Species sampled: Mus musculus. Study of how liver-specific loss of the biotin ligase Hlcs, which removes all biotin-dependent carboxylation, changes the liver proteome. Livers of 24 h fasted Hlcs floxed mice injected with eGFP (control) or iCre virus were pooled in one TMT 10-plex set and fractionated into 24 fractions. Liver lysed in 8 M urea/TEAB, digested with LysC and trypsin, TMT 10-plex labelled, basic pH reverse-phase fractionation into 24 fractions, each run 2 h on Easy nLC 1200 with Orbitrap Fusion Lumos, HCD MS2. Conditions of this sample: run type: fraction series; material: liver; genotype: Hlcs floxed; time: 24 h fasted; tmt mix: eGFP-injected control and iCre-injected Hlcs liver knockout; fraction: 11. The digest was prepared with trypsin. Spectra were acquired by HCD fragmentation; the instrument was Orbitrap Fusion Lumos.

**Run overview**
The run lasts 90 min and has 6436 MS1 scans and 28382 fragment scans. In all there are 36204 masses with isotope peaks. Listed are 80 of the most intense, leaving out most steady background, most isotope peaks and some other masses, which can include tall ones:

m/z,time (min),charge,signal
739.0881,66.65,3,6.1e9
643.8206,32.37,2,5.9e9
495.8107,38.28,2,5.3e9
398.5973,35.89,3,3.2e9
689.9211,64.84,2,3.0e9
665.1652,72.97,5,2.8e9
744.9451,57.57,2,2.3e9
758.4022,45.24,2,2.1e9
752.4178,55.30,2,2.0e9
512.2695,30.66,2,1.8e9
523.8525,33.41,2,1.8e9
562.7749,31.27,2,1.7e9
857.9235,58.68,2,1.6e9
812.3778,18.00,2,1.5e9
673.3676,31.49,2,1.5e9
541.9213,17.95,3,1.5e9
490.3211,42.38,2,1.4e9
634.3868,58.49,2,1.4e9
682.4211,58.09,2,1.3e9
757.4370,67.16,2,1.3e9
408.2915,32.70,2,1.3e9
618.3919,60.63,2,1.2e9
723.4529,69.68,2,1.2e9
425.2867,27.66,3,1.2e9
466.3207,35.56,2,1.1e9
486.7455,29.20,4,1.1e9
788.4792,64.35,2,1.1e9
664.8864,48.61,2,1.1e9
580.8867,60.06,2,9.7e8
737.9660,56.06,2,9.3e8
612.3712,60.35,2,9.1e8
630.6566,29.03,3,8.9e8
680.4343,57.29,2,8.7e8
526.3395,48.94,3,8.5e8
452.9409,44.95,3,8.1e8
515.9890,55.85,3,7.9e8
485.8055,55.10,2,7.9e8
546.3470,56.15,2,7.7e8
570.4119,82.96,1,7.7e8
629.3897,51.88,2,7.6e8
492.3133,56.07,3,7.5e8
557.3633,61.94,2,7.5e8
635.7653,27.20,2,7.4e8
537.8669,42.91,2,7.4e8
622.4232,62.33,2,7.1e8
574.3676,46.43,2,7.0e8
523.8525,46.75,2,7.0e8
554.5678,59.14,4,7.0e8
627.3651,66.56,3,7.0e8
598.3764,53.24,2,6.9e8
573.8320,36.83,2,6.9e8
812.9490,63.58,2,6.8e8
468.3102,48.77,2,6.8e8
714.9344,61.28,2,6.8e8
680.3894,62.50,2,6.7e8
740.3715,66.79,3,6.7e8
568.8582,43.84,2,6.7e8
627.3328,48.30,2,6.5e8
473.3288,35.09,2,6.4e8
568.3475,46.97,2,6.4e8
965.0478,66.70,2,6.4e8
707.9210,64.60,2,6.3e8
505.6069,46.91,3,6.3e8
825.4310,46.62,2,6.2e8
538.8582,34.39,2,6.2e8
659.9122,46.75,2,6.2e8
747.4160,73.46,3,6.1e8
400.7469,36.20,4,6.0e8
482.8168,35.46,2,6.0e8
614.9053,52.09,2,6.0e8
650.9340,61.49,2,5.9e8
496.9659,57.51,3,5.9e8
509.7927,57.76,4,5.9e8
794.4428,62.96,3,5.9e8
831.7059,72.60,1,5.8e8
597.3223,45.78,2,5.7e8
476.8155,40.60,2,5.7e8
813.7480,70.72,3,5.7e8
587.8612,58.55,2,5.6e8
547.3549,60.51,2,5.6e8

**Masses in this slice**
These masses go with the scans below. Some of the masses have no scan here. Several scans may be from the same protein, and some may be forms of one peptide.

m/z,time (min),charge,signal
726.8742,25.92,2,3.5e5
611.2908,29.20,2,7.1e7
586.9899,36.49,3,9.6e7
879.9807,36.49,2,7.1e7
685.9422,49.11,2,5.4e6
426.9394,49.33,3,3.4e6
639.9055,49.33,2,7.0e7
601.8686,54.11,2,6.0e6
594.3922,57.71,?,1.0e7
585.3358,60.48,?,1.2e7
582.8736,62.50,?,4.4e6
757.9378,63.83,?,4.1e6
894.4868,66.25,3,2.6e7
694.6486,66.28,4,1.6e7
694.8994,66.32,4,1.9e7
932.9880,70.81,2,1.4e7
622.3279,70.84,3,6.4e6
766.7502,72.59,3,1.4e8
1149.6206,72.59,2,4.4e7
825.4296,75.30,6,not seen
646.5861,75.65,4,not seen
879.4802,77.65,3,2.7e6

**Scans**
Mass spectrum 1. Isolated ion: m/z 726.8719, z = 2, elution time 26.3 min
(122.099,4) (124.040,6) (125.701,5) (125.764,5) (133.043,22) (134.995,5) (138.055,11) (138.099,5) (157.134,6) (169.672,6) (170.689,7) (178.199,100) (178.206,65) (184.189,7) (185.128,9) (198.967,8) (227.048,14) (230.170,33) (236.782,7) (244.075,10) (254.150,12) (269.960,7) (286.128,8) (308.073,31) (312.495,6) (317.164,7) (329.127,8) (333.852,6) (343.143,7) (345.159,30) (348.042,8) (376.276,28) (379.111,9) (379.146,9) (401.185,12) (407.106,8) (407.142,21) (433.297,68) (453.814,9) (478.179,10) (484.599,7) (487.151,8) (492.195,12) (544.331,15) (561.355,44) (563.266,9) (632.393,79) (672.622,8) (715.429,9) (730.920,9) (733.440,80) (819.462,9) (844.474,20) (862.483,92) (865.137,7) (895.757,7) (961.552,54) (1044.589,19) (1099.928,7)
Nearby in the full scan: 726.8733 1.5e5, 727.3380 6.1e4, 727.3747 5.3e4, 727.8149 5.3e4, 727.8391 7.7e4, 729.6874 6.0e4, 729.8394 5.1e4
Interpreted peaks: 133.043 -> C(cam) immonium, 157.134 -> a_2, 185.128 -> b_2, 230.170 -> cleaved tag, 308.073 -> int C[Carbamidomethyl]M[Oxidation], 317.164 -> a_3, 345.159 -> b_3, 376.276 -> y_1, 379.111 -> int AC[Carbamidomethyl]M[Oxidation], 407.142 -> int C[Carbamidomethyl]M[Oxidation]V, 433.297 -> y_2, 478.179 -> int AC[Carbamidomethyl]M[Oxidation]V, 492.195 -> b_4, 544.331 -> y_3-NH3, 561.355 -> y_3, 632.393 -> y_4, 715.429 -> y_5-H2O, 733.440 -> y_5, 844.474 -> y_6-H2O, 862.483 -> y_6, 961.552 -> y_7, 1044.589 -> y_8-CH4SO
Peptide call: LAC[Carbamidomethyl]M[Oxidation]VETAQGK[TMT6plex]
Conf.: 0.99
From: ATP-dependent RNA helicase DHX29 (Dhx29, Q6PGC1)

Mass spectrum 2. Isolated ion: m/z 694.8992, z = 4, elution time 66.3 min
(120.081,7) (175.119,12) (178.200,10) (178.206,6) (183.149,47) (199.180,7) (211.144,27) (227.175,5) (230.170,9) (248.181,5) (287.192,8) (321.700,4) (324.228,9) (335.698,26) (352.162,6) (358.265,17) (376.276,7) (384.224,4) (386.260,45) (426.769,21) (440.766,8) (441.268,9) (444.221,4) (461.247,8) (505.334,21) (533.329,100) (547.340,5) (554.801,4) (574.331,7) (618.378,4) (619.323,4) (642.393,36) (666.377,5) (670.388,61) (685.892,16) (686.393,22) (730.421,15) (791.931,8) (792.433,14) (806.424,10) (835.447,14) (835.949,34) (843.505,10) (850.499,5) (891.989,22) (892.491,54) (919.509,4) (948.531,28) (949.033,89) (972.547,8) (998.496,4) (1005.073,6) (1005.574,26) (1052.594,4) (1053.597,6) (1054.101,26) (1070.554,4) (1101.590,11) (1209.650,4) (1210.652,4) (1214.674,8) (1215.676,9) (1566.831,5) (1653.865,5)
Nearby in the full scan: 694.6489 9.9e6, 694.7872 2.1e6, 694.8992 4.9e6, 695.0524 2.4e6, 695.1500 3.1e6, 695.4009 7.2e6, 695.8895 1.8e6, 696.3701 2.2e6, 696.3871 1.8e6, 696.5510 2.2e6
Interpreted peaks: 120.081 -> F immonium, 175.119 -> y_1, 183.149 -> int PI-CO, 199.180 -> int II-CO, 211.144 -> int PI, 227.175 -> int II, 230.170 -> cleaved tag, 287.192 -> b_1, 324.228 -> int PII, 335.698 -> b_4^2, 358.265 -> a_2, 384.224 -> b_5^2, 386.260 -> b_2, 440.766 -> b_6^2, 441.268 -> b_6^2 M+1, 444.221 -> y_4-NH3, 461.247 -> y_4, 505.334 -> a_3, 533.329 -> b_3, 574.331 -> y_5, 642.393 -> a_4, 670.388 -> b_4, 685.892 -> y_12^2, 686.393 -> y_12^2 M+1, 730.421 -> y_7, 791.931 -> y_14^2, 792.433 -> y_14^2 M+1, 835.447 -> y_15^2, 835.949 -> y_15^2 M+1, 843.505 -> y_8, 891.989 -> y_16^2, 892.491 -> y_16^2 M+1, 948.531 -> y_17^2, 949.033 -> y_17^2 M+1, 972.547 -> y_9, 1005.073 -> y_18^2, 1005.574 -> y_18^2 M+1, 1053.597 -> y_19^2, 1054.101 -> y_19^2 M+1, 1101.590 -> y_10, 1214.674 -> y_11, 1215.676 -> y_11 M+1
Peptide call: [TMT6plex]-GVFHPIIISPDRIEELGVISQAR with an M+1 precursor
Conf.: 0.99
From: Aldehyde oxidase 1 (Aox1, O54754)

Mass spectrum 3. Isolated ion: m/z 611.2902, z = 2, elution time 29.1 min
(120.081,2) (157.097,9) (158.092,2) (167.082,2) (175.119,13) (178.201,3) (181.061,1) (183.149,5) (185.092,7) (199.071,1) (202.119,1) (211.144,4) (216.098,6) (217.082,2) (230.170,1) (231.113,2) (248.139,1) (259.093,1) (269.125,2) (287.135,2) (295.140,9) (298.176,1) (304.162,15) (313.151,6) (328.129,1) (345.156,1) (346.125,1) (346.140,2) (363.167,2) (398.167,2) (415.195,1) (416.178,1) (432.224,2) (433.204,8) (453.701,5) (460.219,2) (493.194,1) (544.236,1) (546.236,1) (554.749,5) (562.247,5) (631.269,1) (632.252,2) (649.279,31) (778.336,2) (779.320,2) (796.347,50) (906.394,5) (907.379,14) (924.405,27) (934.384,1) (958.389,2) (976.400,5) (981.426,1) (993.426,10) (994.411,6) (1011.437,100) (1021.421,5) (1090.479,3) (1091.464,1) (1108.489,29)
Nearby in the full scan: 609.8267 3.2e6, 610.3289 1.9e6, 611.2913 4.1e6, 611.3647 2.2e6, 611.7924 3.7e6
Interpreted peaks: 120.081 -> F immonium, 157.097 -> int PS-CO, 158.092 -> y_1-NH3, 167.082 -> int PS-H2O, 175.119 -> y_1, 183.149 -> a_2, 185.092 -> int PS, 199.071 -> int SE-H2O, 211.144 -> b_2, 216.098 -> int SQ, 217.082 -> int SE, 259.093 -> int EE, 287.135 -> y_2-NH3, 295.140 -> int PSQ-H2O, 298.176 -> b_3, 304.162 -> y_2, 313.151 -> int PSQ, 345.156 -> int SQF-H2O, 346.125 -> int SEE, 363.167 -> int SQF, 415.195 -> y_3-H2O, 416.178 -> y_3-NH3, 433.204 -> y_3, 453.701 -> y_7-H2O^2, 460.219 -> int PSQF, 493.194 -> int FSEE, 544.236 -> y_4-H2O, 546.236 -> y_9-NH3^2, 554.749 -> y_9^2, 562.247 -> y_4, 631.269 -> y_5-H2O, 632.252 -> y_5-NH3, 649.279 -> y_5, 778.336 -> y_6-H2O, 779.320 -> y_6-NH3, 796.347 -> y_6, 906.394 -> y_7-H2O, 907.379 -> y_7-NH3, 924.405 -> y_7, 993.426 -> y_8-H2O, 994.411 -> y_8-NH3, 1011.437 -> y_8, 1090.479 -> y_9-H2O, 1091.464 -> y_9-NH3, 1108.489 -> y_9
Peptide call: IPSQFSEEER
Conf.: 0.99
From: N-fatty-acyl-amino acid synthase/hydrolase PM20D1 (Pm20d1, Q8C165)

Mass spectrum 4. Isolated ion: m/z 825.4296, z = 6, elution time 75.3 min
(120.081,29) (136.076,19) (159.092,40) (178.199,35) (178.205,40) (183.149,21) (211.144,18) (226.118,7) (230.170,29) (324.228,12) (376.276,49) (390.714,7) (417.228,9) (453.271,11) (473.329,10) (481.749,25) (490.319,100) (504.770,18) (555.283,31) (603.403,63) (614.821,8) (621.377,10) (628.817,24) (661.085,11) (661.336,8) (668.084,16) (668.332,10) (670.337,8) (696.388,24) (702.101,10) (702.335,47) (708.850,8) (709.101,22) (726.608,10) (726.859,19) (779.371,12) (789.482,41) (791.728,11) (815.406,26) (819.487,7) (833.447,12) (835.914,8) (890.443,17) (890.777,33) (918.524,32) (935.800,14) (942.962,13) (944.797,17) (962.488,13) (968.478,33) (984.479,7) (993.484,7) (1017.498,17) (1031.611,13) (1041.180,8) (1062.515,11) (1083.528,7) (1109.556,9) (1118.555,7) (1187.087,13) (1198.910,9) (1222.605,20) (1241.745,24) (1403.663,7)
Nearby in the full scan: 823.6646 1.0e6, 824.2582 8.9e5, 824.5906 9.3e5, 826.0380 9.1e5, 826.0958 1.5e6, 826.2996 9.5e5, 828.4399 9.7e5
Interpreted peaks: 120.081 -> F immonium, 136.076 -> Y immonium, 159.092 -> W immonium, 183.149 -> int LP-CO, 211.144 -> int LP, 226.118 -> int PQ, 230.170 -> cleaved tag, 324.228 -> int LPL, 376.276 -> y_1, 417.228 -> b_5^2, 453.271 -> int PLLE, 481.749 -> b_6^2, 490.319 -> y_2, 555.283 -> b_7^2, 603.403 -> y_3, 621.377 -> y_8^2, 628.817 -> b_8^2, 696.388 -> b_4, 702.335 -> b_9^2, 779.371 -> b_11^2, 789.482 -> y_4, 791.728 -> b_18^3, 815.406 -> b_19^3, 833.447 -> b_5, 835.914 -> b_12^2, 890.443 -> b_21^3, 890.777 -> b_21^3 M+1, 918.524 -> y_5, 942.962 -> b_14^2, 944.797 -> b_22^3, 962.488 -> b_6, 968.478 -> b_23^3, 984.479 -> b_15-H2O^2, 993.484 -> b_15^2, 1017.498 -> b_24^3, 1031.611 -> y_6, 1041.180 -> b_25^3, 1109.556 -> b_7, 1118.555 -> b_17^2, 1187.087 -> b_18^2, 1222.605 -> b_19^2, 1241.745 -> y_8, 1403.663 -> b_9
Peptide call: [TMT6plex]-ELSHHEFFM[Oxidation]PGLVDTHIHAPQYAFAGSNVDLPLLEWLNK[TMT6plex]
Conf.: 0.99
From: Guanine deaminase (Gda, Q9R111)

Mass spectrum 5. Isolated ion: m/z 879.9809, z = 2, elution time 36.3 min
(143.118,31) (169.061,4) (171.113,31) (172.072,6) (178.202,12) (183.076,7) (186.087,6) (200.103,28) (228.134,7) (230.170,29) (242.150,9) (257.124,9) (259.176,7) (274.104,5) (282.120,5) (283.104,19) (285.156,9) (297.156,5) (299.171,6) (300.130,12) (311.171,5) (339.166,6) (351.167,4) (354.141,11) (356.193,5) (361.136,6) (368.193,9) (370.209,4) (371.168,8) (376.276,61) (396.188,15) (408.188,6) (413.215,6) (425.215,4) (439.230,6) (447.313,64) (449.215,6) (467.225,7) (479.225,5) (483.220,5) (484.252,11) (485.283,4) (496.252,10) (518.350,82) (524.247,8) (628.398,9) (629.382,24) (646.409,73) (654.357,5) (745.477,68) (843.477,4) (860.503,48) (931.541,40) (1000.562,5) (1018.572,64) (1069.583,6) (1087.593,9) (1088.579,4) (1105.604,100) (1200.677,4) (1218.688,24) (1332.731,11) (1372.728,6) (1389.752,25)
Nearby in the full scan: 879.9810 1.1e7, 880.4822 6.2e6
Interpreted peaks: 143.118 -> a_2, 171.113 -> b_2, 172.072 -> int GN, 186.087 -> int QG, 200.103 -> int AQ, 228.134 -> int NL, 230.170 -> cleaved tag, 242.150 -> b_3, 257.124 -> int AQG, 274.104 -> int SAD, 285.156 -> int GNL, 299.171 -> int VAQ, 300.130 -> int QGN, 356.193 -> int VAQG, 361.136 -> int SSAD, 370.209 -> b_4, 371.168 -> int AQGN, 376.276 -> y_1, 413.215 -> int QGNL, 447.313 -> y_2, 518.350 -> y_3, 524.247 -> b_6-NH3, 628.398 -> y_4-H2O, 629.382 -> y_4-NH3, 646.409 -> y_4, 654.357 -> b_7, 745.477 -> y_5, 843.477 -> y_6-NH3, 860.503 -> y_6, 931.541 -> y_7, 1000.562 -> y_8-H2O, 1018.572 -> y_8, 1087.593 -> y_9-H2O, 1088.579 -> y_9-NH3, 1105.604 -> y_9, 1200.677 -> y_10-H2O, 1218.688 -> y_10, 1332.731 -> y_11, 1372.728 -> y_12-NH3, 1389.752 -> y_12
Peptide call: AVAQGNLSSADVQAAK[TMT6plex]
Conf.: 0.99
From: Cytochrome b-c1 complex subunit 2, mitochondrial (Uqcrc2, Q9DB77)

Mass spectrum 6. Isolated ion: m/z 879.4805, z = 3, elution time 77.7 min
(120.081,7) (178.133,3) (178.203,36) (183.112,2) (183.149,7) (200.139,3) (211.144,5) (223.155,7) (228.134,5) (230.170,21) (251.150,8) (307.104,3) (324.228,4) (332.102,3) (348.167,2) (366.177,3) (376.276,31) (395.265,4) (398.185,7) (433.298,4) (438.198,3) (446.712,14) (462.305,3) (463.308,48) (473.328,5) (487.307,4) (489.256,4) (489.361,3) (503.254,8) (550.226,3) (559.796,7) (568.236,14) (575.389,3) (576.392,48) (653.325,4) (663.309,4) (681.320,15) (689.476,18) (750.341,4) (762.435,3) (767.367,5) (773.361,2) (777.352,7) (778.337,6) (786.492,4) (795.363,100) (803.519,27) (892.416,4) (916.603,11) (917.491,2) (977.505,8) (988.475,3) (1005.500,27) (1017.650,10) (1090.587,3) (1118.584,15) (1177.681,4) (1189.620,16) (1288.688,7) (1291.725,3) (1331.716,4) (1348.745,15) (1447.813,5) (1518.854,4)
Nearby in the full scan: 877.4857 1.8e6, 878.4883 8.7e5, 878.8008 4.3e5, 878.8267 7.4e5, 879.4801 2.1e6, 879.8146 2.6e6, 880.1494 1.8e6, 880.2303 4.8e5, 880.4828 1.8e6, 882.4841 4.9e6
Interpreted peaks: 183.149 -> int PL-CO, 200.139 -> int LN-CO, 211.144 -> int PL, 223.155 -> a_2, 228.134 -> int LN, 230.170 -> cleaved tag, 251.150 -> b_2, 324.228 -> int PLL, 332.102 -> int GNC[Carbamidomethyl], 348.167 -> b_3-H2O, 366.177 -> b_3, 376.276 -> y_1, 395.265 -> int PLLA, 398.185 -> b_7^2, 438.198 -> b_8-NH3^2, 446.712 -> b_8^2, 463.308 -> y_2, 503.254 -> b_9^2, 550.226 -> b_5-H2O, 559.796 -> b_10^2, 568.236 -> b_5, 576.392 -> y_3, 653.325 -> a_6, 663.309 -> b_6-H2O, 681.320 -> b_6, 689.476 -> y_4, 767.367 -> a_7, 777.352 -> b_7-H2O, 778.337 -> b_7-NH3, 786.492 -> y_5-NH3, 795.363 -> b_7, 803.519 -> y_5, 892.416 -> b_8, 916.603 -> y_6, 977.505 -> a_9, 988.475 -> b_9-NH3, 1005.500 -> b_9, 1017.650 -> y_7, 1090.587 -> a_10, 1118.584 -> b_10, 1177.681 -> y_8, 1189.620 -> b_11, 1288.688 -> b_12, 1291.725 -> y_9, 1331.716 -> y_10-NH3, 1348.745 -> y_10, 1447.813 -> y_11, 1518.854 -> y_12
Peptide call: HLDSDLNPLLAVGNC[Carbamidomethyl]TLNLLSK[TMT6plex]
Conf.: 0.99
From: Aldehyde oxidase 1 (Aox1, O54754)

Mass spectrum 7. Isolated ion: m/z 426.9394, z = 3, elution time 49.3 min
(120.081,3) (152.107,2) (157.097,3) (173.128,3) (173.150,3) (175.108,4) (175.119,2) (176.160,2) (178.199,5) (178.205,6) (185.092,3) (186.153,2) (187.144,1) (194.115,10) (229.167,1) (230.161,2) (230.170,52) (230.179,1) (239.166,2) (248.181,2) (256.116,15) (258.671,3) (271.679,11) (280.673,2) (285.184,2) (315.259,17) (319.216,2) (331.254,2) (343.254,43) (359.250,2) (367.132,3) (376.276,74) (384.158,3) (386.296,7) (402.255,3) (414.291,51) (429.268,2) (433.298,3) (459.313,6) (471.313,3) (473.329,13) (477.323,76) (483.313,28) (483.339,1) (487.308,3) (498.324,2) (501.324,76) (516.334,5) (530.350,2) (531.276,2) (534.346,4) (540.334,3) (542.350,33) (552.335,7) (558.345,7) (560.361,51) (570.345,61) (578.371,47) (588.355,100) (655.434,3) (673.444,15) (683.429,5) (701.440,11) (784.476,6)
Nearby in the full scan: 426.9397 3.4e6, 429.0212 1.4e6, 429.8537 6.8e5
Interpreted peaks: 230.161 -> y_2-H2O^2, 230.170 -> cleaved tag, 239.166 -> y_2^2, 315.259 -> a_1, 343.254 -> b_1, 359.250 -> y_1-NH3, 376.276 -> y_1, 386.296 -> a_2, 414.291 -> b_2, 459.313 -> y_2-H2O, 473.329 -> a_3, 477.323 -> y_2, 483.313 -> b_3-H2O, 501.324 -> b_3, 560.361 -> y_3-H2O, 570.345 -> b_4-H2O, 578.371 -> y_3, 588.355 -> b_4, 673.444 -> y_4-H2O, 683.429 -> b_5-H2O, 701.440 -> b_5, 784.476 -> b_6-H2O
Peptide call: [TMT6plex]-LASSLTTK[TMT6plex]
Conf.: 0.99
From: Cytochrome b-c1 complex subunit 2, mitochondrial (Uqcrc2, Q9DB77)

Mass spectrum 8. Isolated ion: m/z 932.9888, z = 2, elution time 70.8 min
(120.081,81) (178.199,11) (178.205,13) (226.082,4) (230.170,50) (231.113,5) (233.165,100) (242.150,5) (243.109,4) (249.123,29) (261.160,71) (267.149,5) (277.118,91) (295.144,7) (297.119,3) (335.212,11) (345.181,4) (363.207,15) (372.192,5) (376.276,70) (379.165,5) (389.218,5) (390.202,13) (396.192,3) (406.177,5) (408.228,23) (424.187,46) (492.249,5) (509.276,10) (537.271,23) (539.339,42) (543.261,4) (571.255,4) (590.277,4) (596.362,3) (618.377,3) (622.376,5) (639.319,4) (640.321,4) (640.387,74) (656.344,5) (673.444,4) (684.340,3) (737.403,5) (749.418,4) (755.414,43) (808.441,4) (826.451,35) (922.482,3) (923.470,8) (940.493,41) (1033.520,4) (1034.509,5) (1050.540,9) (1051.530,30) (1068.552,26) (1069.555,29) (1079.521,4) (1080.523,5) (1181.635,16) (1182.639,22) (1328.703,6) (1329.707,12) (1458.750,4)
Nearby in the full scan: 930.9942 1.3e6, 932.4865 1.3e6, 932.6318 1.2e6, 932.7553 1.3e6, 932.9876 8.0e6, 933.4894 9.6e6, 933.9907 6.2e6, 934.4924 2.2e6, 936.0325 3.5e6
Interpreted peaks: 120.081 -> F immonium, 230.170 -> cleaved tag, 233.165 -> a_2, 242.150 -> int IQ, 243.109 -> int QN, 249.123 -> int FE-CO, 261.160 -> b_2, 277.118 -> int FE, 372.192 -> int IFE-H2O, 376.276 -> y_1, 389.218 -> int FIQ, 390.202 -> int IFE, 406.177 -> int FEF-H2O, 408.228 -> b_3, 424.187 -> int FEF, 509.276 -> a_4, 537.271 -> b_4, 539.339 -> y_2, 622.376 -> y_3-H2O, 640.387 -> y_3, 656.344 -> y_9-NH3^2, 684.340 -> b_5, 737.403 -> y_4-H2O, 755.414 -> y_4, 808.441 -> y_5-H2O, 826.451 -> y_5, 922.482 -> y_6-H2O, 923.470 -> y_6-NH3, 940.493 -> y_6, 1050.540 -> y_7-H2O, 1051.530 -> y_7-NH3, 1068.552 -> y_7, 1069.555 -> y_7 M+1, 1181.635 -> y_8, 1182.639 -> y_8 M+1, 1328.703 -> y_9
Peptide call: FIFEFIQNADTYK[TMT6plex]
Conf.: 0.99
From: N-fatty-acyl-amino acid synthase/hydrolase PM20D1 (Pm20d1, Q8C165)

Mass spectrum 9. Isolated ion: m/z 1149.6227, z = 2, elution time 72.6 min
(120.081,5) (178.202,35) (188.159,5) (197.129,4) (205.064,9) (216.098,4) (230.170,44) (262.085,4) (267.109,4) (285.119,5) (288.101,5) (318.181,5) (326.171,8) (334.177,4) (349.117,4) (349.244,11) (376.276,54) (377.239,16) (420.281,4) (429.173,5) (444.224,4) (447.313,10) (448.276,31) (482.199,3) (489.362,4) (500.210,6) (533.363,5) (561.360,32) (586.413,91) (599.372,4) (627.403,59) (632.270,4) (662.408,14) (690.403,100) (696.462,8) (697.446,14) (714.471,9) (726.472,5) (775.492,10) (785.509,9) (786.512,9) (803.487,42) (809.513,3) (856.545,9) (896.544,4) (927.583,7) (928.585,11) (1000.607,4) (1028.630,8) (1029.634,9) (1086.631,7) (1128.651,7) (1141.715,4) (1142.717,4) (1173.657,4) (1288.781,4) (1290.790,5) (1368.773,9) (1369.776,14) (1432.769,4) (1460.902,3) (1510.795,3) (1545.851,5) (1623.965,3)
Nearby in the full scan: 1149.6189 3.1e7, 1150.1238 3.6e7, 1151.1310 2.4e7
Interpreted peaks: 120.081 -> F immonium, 205.064 -> b_2, 216.098 -> int SGA, 230.170 -> cleaved tag, 262.085 -> b_3, 285.119 -> b_4-CH4SO, 318.181 -> int GLF, 334.177 -> int LYG, 349.117 -> b_4, 376.276 -> y_1, 429.173 -> b_6-CH4SO, 489.362 -> y_2, 500.210 -> b_7-CH4SO, 586.413 -> y_3, 696.462 -> y_4-H2O, 697.446 -> y_4-NH3, 714.471 -> y_4, 785.509 -> y_5, 786.512 -> y_5 M+1, 856.545 -> y_6, 927.583 -> y_7, 1028.630 -> y_8, 1029.634 -> y_8 M+1, 1141.715 -> y_9, 1142.717 -> y_9 M+1, 1288.781 -> y_10
Peptide call: M[Oxidation]GGSSGALYGLFLTAAAQPLK[TMT6plex]
Conf.: 0.99
From: Triokinase/FMN cyclase (Tkfc, Q8VC30)

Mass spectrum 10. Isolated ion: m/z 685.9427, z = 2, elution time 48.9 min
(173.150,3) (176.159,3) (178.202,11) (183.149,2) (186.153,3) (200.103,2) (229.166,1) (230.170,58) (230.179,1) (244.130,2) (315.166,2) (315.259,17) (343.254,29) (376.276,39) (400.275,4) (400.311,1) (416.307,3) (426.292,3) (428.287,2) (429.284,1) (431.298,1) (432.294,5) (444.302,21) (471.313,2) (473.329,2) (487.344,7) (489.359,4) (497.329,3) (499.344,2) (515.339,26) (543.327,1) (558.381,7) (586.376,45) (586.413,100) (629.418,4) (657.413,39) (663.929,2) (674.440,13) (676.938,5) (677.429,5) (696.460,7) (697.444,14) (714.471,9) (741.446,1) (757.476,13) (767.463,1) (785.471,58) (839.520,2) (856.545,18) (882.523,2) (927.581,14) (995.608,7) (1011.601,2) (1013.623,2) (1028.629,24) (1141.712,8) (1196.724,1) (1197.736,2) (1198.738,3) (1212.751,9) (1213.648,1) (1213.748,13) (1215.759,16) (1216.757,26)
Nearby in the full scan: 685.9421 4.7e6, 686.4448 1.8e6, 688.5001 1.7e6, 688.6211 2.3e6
Compared with scan 9, this peptide measures about 927.36 Da lighter. Shared peaks include scan 9's y_1, y_2, y_3, y_4, y_6, y_7 and y_8.
Interpreted peaks: 200.103 -> int AQ, 230.170 -> cleaved tag, 244.130 -> int TAA, 315.166 -> int TAAA, 315.259 -> a_1, 343.254 -> b_1, 376.276 -> y_1, 416.307 -> a_2, 426.292 -> b_2-H2O, 444.302 -> b_2, 487.344 -> a_3, 489.359 -> y_2, 497.329 -> b_3-H2O, 515.339 -> b_3, 558.381 -> a_4, 586.376 -> b_4, 586.413 -> y_3, 629.418 -> a_5, 657.413 -> b_5, 676.938 -> parent-H2O^2, 677.429 -> parent-NH3^2, 696.460 -> y_4-H2O, 697.444 -> y_4-NH3, 714.471 -> y_4, 757.476 -> a_6, 767.463 -> b_6-H2O, 785.471 -> b_6, 839.520 -> y_6-NH3, 856.545 -> y_6, 882.523 -> b_7, 927.581 -> y_7, 995.608 -> b_8, 1011.601 -> y_8-NH3, 1028.629 -> y_8
Peptide call: [TMT6plex]-LTAAAQPLK[TMT6plex]
Conf.: 0.99
From: Triokinase/FMN cyclase (Tkfc, Q8VC30)

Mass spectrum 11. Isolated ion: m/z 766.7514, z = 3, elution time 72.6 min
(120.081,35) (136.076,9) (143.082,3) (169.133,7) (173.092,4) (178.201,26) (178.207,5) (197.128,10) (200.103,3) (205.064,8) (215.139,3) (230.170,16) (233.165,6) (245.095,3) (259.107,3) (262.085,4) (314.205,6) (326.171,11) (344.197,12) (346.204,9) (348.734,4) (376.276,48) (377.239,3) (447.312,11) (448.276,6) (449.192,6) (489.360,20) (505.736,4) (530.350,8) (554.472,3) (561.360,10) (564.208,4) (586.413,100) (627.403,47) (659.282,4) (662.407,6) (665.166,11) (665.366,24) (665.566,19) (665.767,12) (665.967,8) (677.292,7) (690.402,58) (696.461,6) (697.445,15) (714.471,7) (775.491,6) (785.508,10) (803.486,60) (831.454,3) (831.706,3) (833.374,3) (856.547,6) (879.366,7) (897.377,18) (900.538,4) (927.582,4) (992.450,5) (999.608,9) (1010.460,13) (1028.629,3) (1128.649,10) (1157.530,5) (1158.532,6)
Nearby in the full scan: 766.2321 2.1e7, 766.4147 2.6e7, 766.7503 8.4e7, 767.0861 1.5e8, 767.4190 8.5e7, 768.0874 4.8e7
The same neutral mass as scan 9, in a different charge state and at about the same time. The peaks in common include that scan's y_1, y_2, y_3, y_4, y_5, y_6, y_7 and y_8.
Interpreted peaks: 120.081 -> F immonium, 136.076 -> Y immonium, 143.082 -> int AA, 173.092 -> int TA, 197.128 -> int LT-H2O, 200.103 -> int AQ, 205.064 -> b_2, 215.139 -> int LT, 230.170 -> cleaved tag, 262.085 -> b_3, 376.276 -> y_1, 489.360 -> y_2, 564.208 -> b_7, 586.413 -> y_3, 659.282 -> b_8-H2O, 677.292 -> b_8, 696.461 -> y_4-H2O, 697.445 -> y_4-NH3, 714.471 -> y_4, 785.508 -> y_5, 833.374 -> b_10-CH4SO, 856.547 -> y_6, 879.366 -> b_10-H2O, 897.377 -> b_10, 927.582 -> y_7, 992.450 -> b_11-H2O, 1010.460 -> b_11, 1028.629 -> y_8, 1157.530 -> b_12, 1158.532 -> b_12 M+1
Peptide call: M[Oxidation]GGSSGALYGLFLTAAAQPLK[TMT6plex]
Conf.: 0.99
From: Triokinase/FMN cyclase (Tkfc, Q8VC30)

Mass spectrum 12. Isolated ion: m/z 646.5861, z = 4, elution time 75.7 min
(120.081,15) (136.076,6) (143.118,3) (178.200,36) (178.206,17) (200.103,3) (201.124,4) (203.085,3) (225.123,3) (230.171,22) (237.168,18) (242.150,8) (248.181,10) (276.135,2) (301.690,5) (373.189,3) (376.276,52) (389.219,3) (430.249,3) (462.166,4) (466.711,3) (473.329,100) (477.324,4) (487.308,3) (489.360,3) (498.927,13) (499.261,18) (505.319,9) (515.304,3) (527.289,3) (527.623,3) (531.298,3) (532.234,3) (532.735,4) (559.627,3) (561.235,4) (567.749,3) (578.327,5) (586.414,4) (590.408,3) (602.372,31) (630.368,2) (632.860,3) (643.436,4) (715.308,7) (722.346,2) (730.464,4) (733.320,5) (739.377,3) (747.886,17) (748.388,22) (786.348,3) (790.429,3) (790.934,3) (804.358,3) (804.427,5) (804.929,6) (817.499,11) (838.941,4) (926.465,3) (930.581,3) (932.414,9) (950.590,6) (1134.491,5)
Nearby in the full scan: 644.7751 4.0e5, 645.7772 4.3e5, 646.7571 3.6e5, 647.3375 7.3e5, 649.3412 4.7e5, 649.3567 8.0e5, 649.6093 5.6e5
Interpreted peaks: 120.081 -> F immonium, 143.118 -> a_2, 200.103 -> int AQ, 201.124 -> int IS, 203.085 -> int MA, 230.171 -> cleaved tag, 237.168 -> y_2^2, 242.150 -> int LQ, 276.135 -> int QF, 373.189 -> int MLQ, 376.276 -> y_1, 389.219 -> int LQF, 462.166 -> int AM[Oxidation]QD, 473.329 -> y_2, 561.235 -> b_5, 586.414 -> y_3, 643.436 -> y_4, 715.308 -> b_7-H2O, 730.464 -> y_5, 733.320 -> b_7, 786.348 -> b_8-H2O, 804.358 -> b_8, 817.499 -> y_6, 930.581 -> y_7, 932.414 -> b_9, 1134.491 -> b_11
Peptide call: VAM[Oxidation]QDATAQMAMLQFISSGLPK[TMT6plex]
Conf.: 0.99
From: Aconitate hydratase, mitochondrial (Aco2, Q99KI0)

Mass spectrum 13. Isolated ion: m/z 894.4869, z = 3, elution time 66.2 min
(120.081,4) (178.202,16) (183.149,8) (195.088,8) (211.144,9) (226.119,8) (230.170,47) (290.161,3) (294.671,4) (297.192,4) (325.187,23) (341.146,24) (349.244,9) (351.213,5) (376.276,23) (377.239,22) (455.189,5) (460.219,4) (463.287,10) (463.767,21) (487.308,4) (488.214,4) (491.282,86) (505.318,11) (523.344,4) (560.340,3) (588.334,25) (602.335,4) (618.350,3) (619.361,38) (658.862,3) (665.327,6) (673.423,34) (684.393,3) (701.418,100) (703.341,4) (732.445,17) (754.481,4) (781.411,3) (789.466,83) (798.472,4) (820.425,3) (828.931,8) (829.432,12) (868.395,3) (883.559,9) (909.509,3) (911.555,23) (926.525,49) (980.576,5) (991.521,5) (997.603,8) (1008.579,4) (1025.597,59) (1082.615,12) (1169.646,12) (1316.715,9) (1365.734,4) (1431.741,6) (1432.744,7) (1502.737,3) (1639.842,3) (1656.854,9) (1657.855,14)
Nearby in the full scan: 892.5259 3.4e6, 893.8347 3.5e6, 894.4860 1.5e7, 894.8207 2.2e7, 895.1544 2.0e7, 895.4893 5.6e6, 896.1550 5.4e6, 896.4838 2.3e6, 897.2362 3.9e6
Interpreted peaks: 120.081 -> F immonium, 183.149 -> int PL-CO, 195.088 -> int HG, 211.144 -> int PL, 226.119 -> int PQ, 230.170 -> cleaved tag, 325.187 -> int NPL, 341.146 -> int PQD, 349.244 -> a_1, 376.276 -> y_1, 377.239 -> b_1, 455.189 -> int NPQD, 463.287 -> a_2, 463.767 -> y_6^2, 487.308 -> y_2-H2O, 488.214 -> int PQDF, 491.282 -> b_2, 505.318 -> y_2, 560.340 -> a_3, 588.334 -> b_3, 602.335 -> y_3-NH3, 619.361 -> y_3, 658.862 -> y_10^2, 665.327 -> int PLNPQD, 673.423 -> a_4, 684.393 -> b_4-NH3, 701.418 -> b_4, 732.445 -> y_4, 789.466 -> y_5, 798.472 -> b_5, 820.425 -> y_13-NH3^2, 828.931 -> y_13^2, 829.432 -> y_13^2 M+1, 883.559 -> a_6, 911.555 -> b_6, 926.525 -> y_6, 997.603 -> a_7, 1008.579 -> b_7-NH3, 1025.597 -> b_7, 1082.615 -> y_8, 1169.646 -> y_9, 1316.715 -> y_10, 1365.734 -> b_10, 1431.741 -> y_11, 1432.744 -> y_11 M+1, 1639.842 -> b_13-NH3, 1656.854 -> b_13, 1657.855 -> b_13 M+1
Peptide call: [TMT6plex]-FNPLPLNPQDFSGVHGINEK[TMT6plex]
Conf.: 0.99
From: N-fatty-acyl-amino acid synthase/hydrolase PM20D1 (Pm20d1, Q8C165)

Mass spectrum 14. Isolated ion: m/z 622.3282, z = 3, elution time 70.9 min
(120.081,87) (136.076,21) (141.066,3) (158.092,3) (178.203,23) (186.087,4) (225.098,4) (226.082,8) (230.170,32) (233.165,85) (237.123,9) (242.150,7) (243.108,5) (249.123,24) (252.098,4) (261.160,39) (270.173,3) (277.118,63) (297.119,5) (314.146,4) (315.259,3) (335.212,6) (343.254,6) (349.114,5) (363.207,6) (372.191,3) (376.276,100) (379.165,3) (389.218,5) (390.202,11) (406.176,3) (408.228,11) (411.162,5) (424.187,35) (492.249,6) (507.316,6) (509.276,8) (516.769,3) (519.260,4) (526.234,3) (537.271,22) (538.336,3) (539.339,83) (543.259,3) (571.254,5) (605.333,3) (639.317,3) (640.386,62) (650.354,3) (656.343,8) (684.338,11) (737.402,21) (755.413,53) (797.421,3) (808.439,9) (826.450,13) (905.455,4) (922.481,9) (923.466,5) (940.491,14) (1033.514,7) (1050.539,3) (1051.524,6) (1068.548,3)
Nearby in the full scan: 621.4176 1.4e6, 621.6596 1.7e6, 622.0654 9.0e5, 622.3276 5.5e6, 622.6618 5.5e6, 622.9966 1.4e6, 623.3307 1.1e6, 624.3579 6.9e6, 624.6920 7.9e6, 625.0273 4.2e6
Same neutral mass as scan 8, at another charge and at about the same time. Recurring here: that scan's b_5, y_1, y_2, y_3, y_4, y_5, y_6 and y_7.
Interpreted peaks: 120.081 -> F immonium, 136.076 -> Y immonium, 158.092 -> int NA-CO, 186.087 -> int NA, 230.170 -> cleaved tag, 233.165 -> a_2, 242.150 -> int IQ, 243.108 -> int QN, 249.123 -> int FE-CO, 261.160 -> b_2, 270.173 -> y_2^2, 277.118 -> int FE, 314.146 -> int QNA, 372.191 -> int IFE-H2O, 376.276 -> y_1, 389.218 -> int FIQ, 390.202 -> int IFE, 406.176 -> int FEF-H2O, 408.228 -> b_3, 424.187 -> int FEF, 509.276 -> a_4, 519.260 -> b_4-H2O, 537.271 -> b_4, 539.339 -> y_2, 640.386 -> y_3, 656.343 -> y_9-NH3^2, 684.338 -> b_5, 737.402 -> y_4-H2O, 755.413 -> y_4, 797.421 -> b_6, 808.439 -> y_5-H2O, 826.450 -> y_5, 922.481 -> y_6-H2O, 923.466 -> y_6-NH3, 940.491 -> y_6, 1050.539 -> y_7-H2O, 1051.524 -> y_7-NH3, 1068.548 -> y_7
Peptide call: FIFEFIQNADTYK[TMT6plex]
Conf.: 0.99
From: N-fatty-acyl-amino acid synthase/hydrolase PM20D1 (Pm20d1, Q8C165)

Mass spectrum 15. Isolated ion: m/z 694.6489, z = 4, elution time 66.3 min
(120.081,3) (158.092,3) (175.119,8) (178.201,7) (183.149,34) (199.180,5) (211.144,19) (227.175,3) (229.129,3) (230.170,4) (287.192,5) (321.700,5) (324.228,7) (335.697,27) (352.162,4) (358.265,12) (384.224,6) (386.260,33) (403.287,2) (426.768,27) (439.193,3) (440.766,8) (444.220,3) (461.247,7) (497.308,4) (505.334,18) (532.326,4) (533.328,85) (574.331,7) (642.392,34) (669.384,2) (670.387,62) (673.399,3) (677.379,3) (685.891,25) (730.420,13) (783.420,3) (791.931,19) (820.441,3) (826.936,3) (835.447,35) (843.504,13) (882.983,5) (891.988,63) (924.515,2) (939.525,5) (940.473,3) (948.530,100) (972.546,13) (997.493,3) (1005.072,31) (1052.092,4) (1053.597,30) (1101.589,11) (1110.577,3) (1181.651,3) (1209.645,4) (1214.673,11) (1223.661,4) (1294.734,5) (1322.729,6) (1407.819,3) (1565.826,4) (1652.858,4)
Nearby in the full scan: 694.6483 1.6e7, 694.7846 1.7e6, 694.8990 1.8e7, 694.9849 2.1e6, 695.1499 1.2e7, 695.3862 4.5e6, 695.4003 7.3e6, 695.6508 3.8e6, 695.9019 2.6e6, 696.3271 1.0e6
Interpreted peaks: 120.081 -> F immonium, 158.092 -> y_1-NH3, 175.119 -> y_1, 183.149 -> int PI-CO, 199.180 -> int II-CO, 211.144 -> int PI, 227.175 -> int II, 229.129 -> y_2-NH3, 230.170 -> cleaved tag, 287.192 -> b_1, 324.228 -> int PII, 335.697 -> b_4^2, 358.265 -> a_2, 384.224 -> b_5^2, 386.260 -> b_2, 440.766 -> b_6^2, 444.220 -> y_4-NH3, 461.247 -> y_4, 497.308 -> b_7^2, 505.334 -> a_3, 533.328 -> b_3, 574.331 -> y_5, 642.392 -> a_4, 670.387 -> b_4, 673.399 -> y_6, 677.379 -> y_12-NH3^2, 685.891 -> y_12^2, 730.420 -> y_7, 783.420 -> y_14-NH3^2, 791.931 -> y_14^2, 826.936 -> y_15-NH3^2, 835.447 -> y_15^2, 843.504 -> y_8, 882.983 -> y_16-H2O^2, 891.988 -> y_16^2, 939.525 -> y_17-H2O^2, 948.530 -> y_17^2, 972.546 -> y_9, 1005.072 -> y_18^2, 1052.092 -> b_17^2, 1053.597 -> y_19^2, 1101.589 -> y_10, 1214.673 -> y_11, 1565.826 -> y_14-NH3, 1652.858 -> y_15-NH3
Peptide call: [TMT6plex]-GVFHPIIISPDRIEELGVISQAR
Conf.: 0.99
From: Aldehyde oxidase 1 (Aox1, O54754)

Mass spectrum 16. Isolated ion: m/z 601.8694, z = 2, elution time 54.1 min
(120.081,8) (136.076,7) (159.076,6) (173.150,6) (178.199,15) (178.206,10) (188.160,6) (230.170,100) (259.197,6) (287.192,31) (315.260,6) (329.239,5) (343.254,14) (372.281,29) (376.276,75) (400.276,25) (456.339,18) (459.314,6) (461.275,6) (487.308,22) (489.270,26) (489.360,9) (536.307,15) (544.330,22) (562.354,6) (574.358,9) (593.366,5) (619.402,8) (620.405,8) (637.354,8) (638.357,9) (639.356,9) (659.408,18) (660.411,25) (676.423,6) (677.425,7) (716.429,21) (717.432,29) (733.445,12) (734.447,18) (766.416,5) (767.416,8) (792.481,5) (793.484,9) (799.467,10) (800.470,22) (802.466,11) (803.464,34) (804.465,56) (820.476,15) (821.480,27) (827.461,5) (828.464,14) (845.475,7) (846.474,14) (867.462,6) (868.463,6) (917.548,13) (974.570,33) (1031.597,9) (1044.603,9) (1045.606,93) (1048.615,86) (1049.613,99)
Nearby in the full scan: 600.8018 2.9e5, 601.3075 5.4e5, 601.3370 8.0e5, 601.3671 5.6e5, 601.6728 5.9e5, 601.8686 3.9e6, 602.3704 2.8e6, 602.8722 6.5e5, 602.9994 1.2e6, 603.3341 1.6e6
Interpreted peaks: 230.170 -> cleaved tag, 259.197 -> a_1, 287.192 -> b_1, 372.281 -> a_2, 376.276 -> y_1, 400.276 -> b_2, 459.314 -> a_3, 487.308 -> b_3, 544.330 -> b_4, 562.354 -> y_2, 659.408 -> y_3, 716.429 -> y_4, 799.467 -> a_6, 803.464 -> y_5, 827.461 -> b_6
Peptide call: [TMT6plex]-GISGPWK[TMT6plex]
Conf.: 0.99
From: Aldehyde oxidase 1 (Aox1, O54754)

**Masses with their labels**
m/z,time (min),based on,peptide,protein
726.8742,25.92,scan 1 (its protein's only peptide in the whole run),LAC[Carbamidomethyl]M[Oxidation]VETAQGK[TMT6plex],Dhx29 (rests on one peptide)
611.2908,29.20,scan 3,IPSQFSEEER,Pm20d1
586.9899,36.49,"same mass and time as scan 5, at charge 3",AVAQGNLSSADVQAAK[TMT6plex],Uqcrc2
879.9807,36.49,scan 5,AVAQGNLSSADVQAAK[TMT6plex],Uqcrc2
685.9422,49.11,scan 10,[TMT6plex]-LTAAAQPLK[TMT6plex],Tkfc
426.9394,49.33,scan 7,[TMT6plex]-LASSLTTK[TMT6plex],Uqcrc2
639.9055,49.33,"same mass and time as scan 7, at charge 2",[TMT6plex]-LASSLTTK[TMT6plex],Uqcrc2
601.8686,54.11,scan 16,[TMT6plex]-GISGPWK[TMT6plex],Aox1
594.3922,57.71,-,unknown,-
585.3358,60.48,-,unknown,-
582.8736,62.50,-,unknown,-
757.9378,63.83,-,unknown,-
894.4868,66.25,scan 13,[TMT6plex]-FNPLPLNPQDFSGVHGINEK[TMT6plex],Pm20d1
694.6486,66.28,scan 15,[TMT6plex]-GVFHPIIISPDRIEELGVISQAR,Aox1
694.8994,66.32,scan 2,[TMT6plex]-GVFHPIIISPDRIEELGVISQAR with an M+1 precursor,Aox1
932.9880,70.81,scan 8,FIFEFIQNADTYK[TMT6plex],Pm20d1
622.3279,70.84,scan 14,FIFEFIQNADTYK[TMT6plex],Pm20d1
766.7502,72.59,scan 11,M[Oxidation]GGSSGALYGLFLTAAAQPLK[TMT6plex],Tkfc
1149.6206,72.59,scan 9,M[Oxidation]GGSSGALYGLFLTAAAQPLK[TMT6plex],Tkfc
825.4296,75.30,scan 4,[TMT6plex]-ELSHHEFFM[Oxidation]PGLVDTHIHAPQYAFAGSNVDLPLLEWLNK[TMT6plex],Gda
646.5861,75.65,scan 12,VAM[Oxidation]QDATAQMAMLQFISSGLPK[TMT6plex],Aco2
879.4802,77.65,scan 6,HLDSDLNPLLAVGNC[Carbamidomethyl]TLNLLSK[TMT6plex],Aox1

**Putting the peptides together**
- Scans 2, 6, 15 and 16: 3 peptides of Aldehyde oxidase 1 (Aox1, O54754). These scans cover residues 278-300, 362-383 and 1290-1296 of its 1333 residues.
- Scans 3, 8, 13 and 14: 3 peptides of N-fatty-acyl-amino acid synthase/hydrolase PM20D1 (Pm20d1, Q8C165). These scans cover residues 39-48, 451-470 and 482-494 of its 503 residues.
- Scans 5 and 7: 2 peptides of Cytochrome b-c1 complex subunit 2, mitochondrial (Uqcrc2, Q9DB77). These scans cover residues 85-92 and 360-375 of its 453 residues.
- Scans 9, 10 and 11: 2 peptides of Triokinase/FMN cyclase (Tkfc, Q8VC30). These scans cover residues 443-463 of its 578 residues.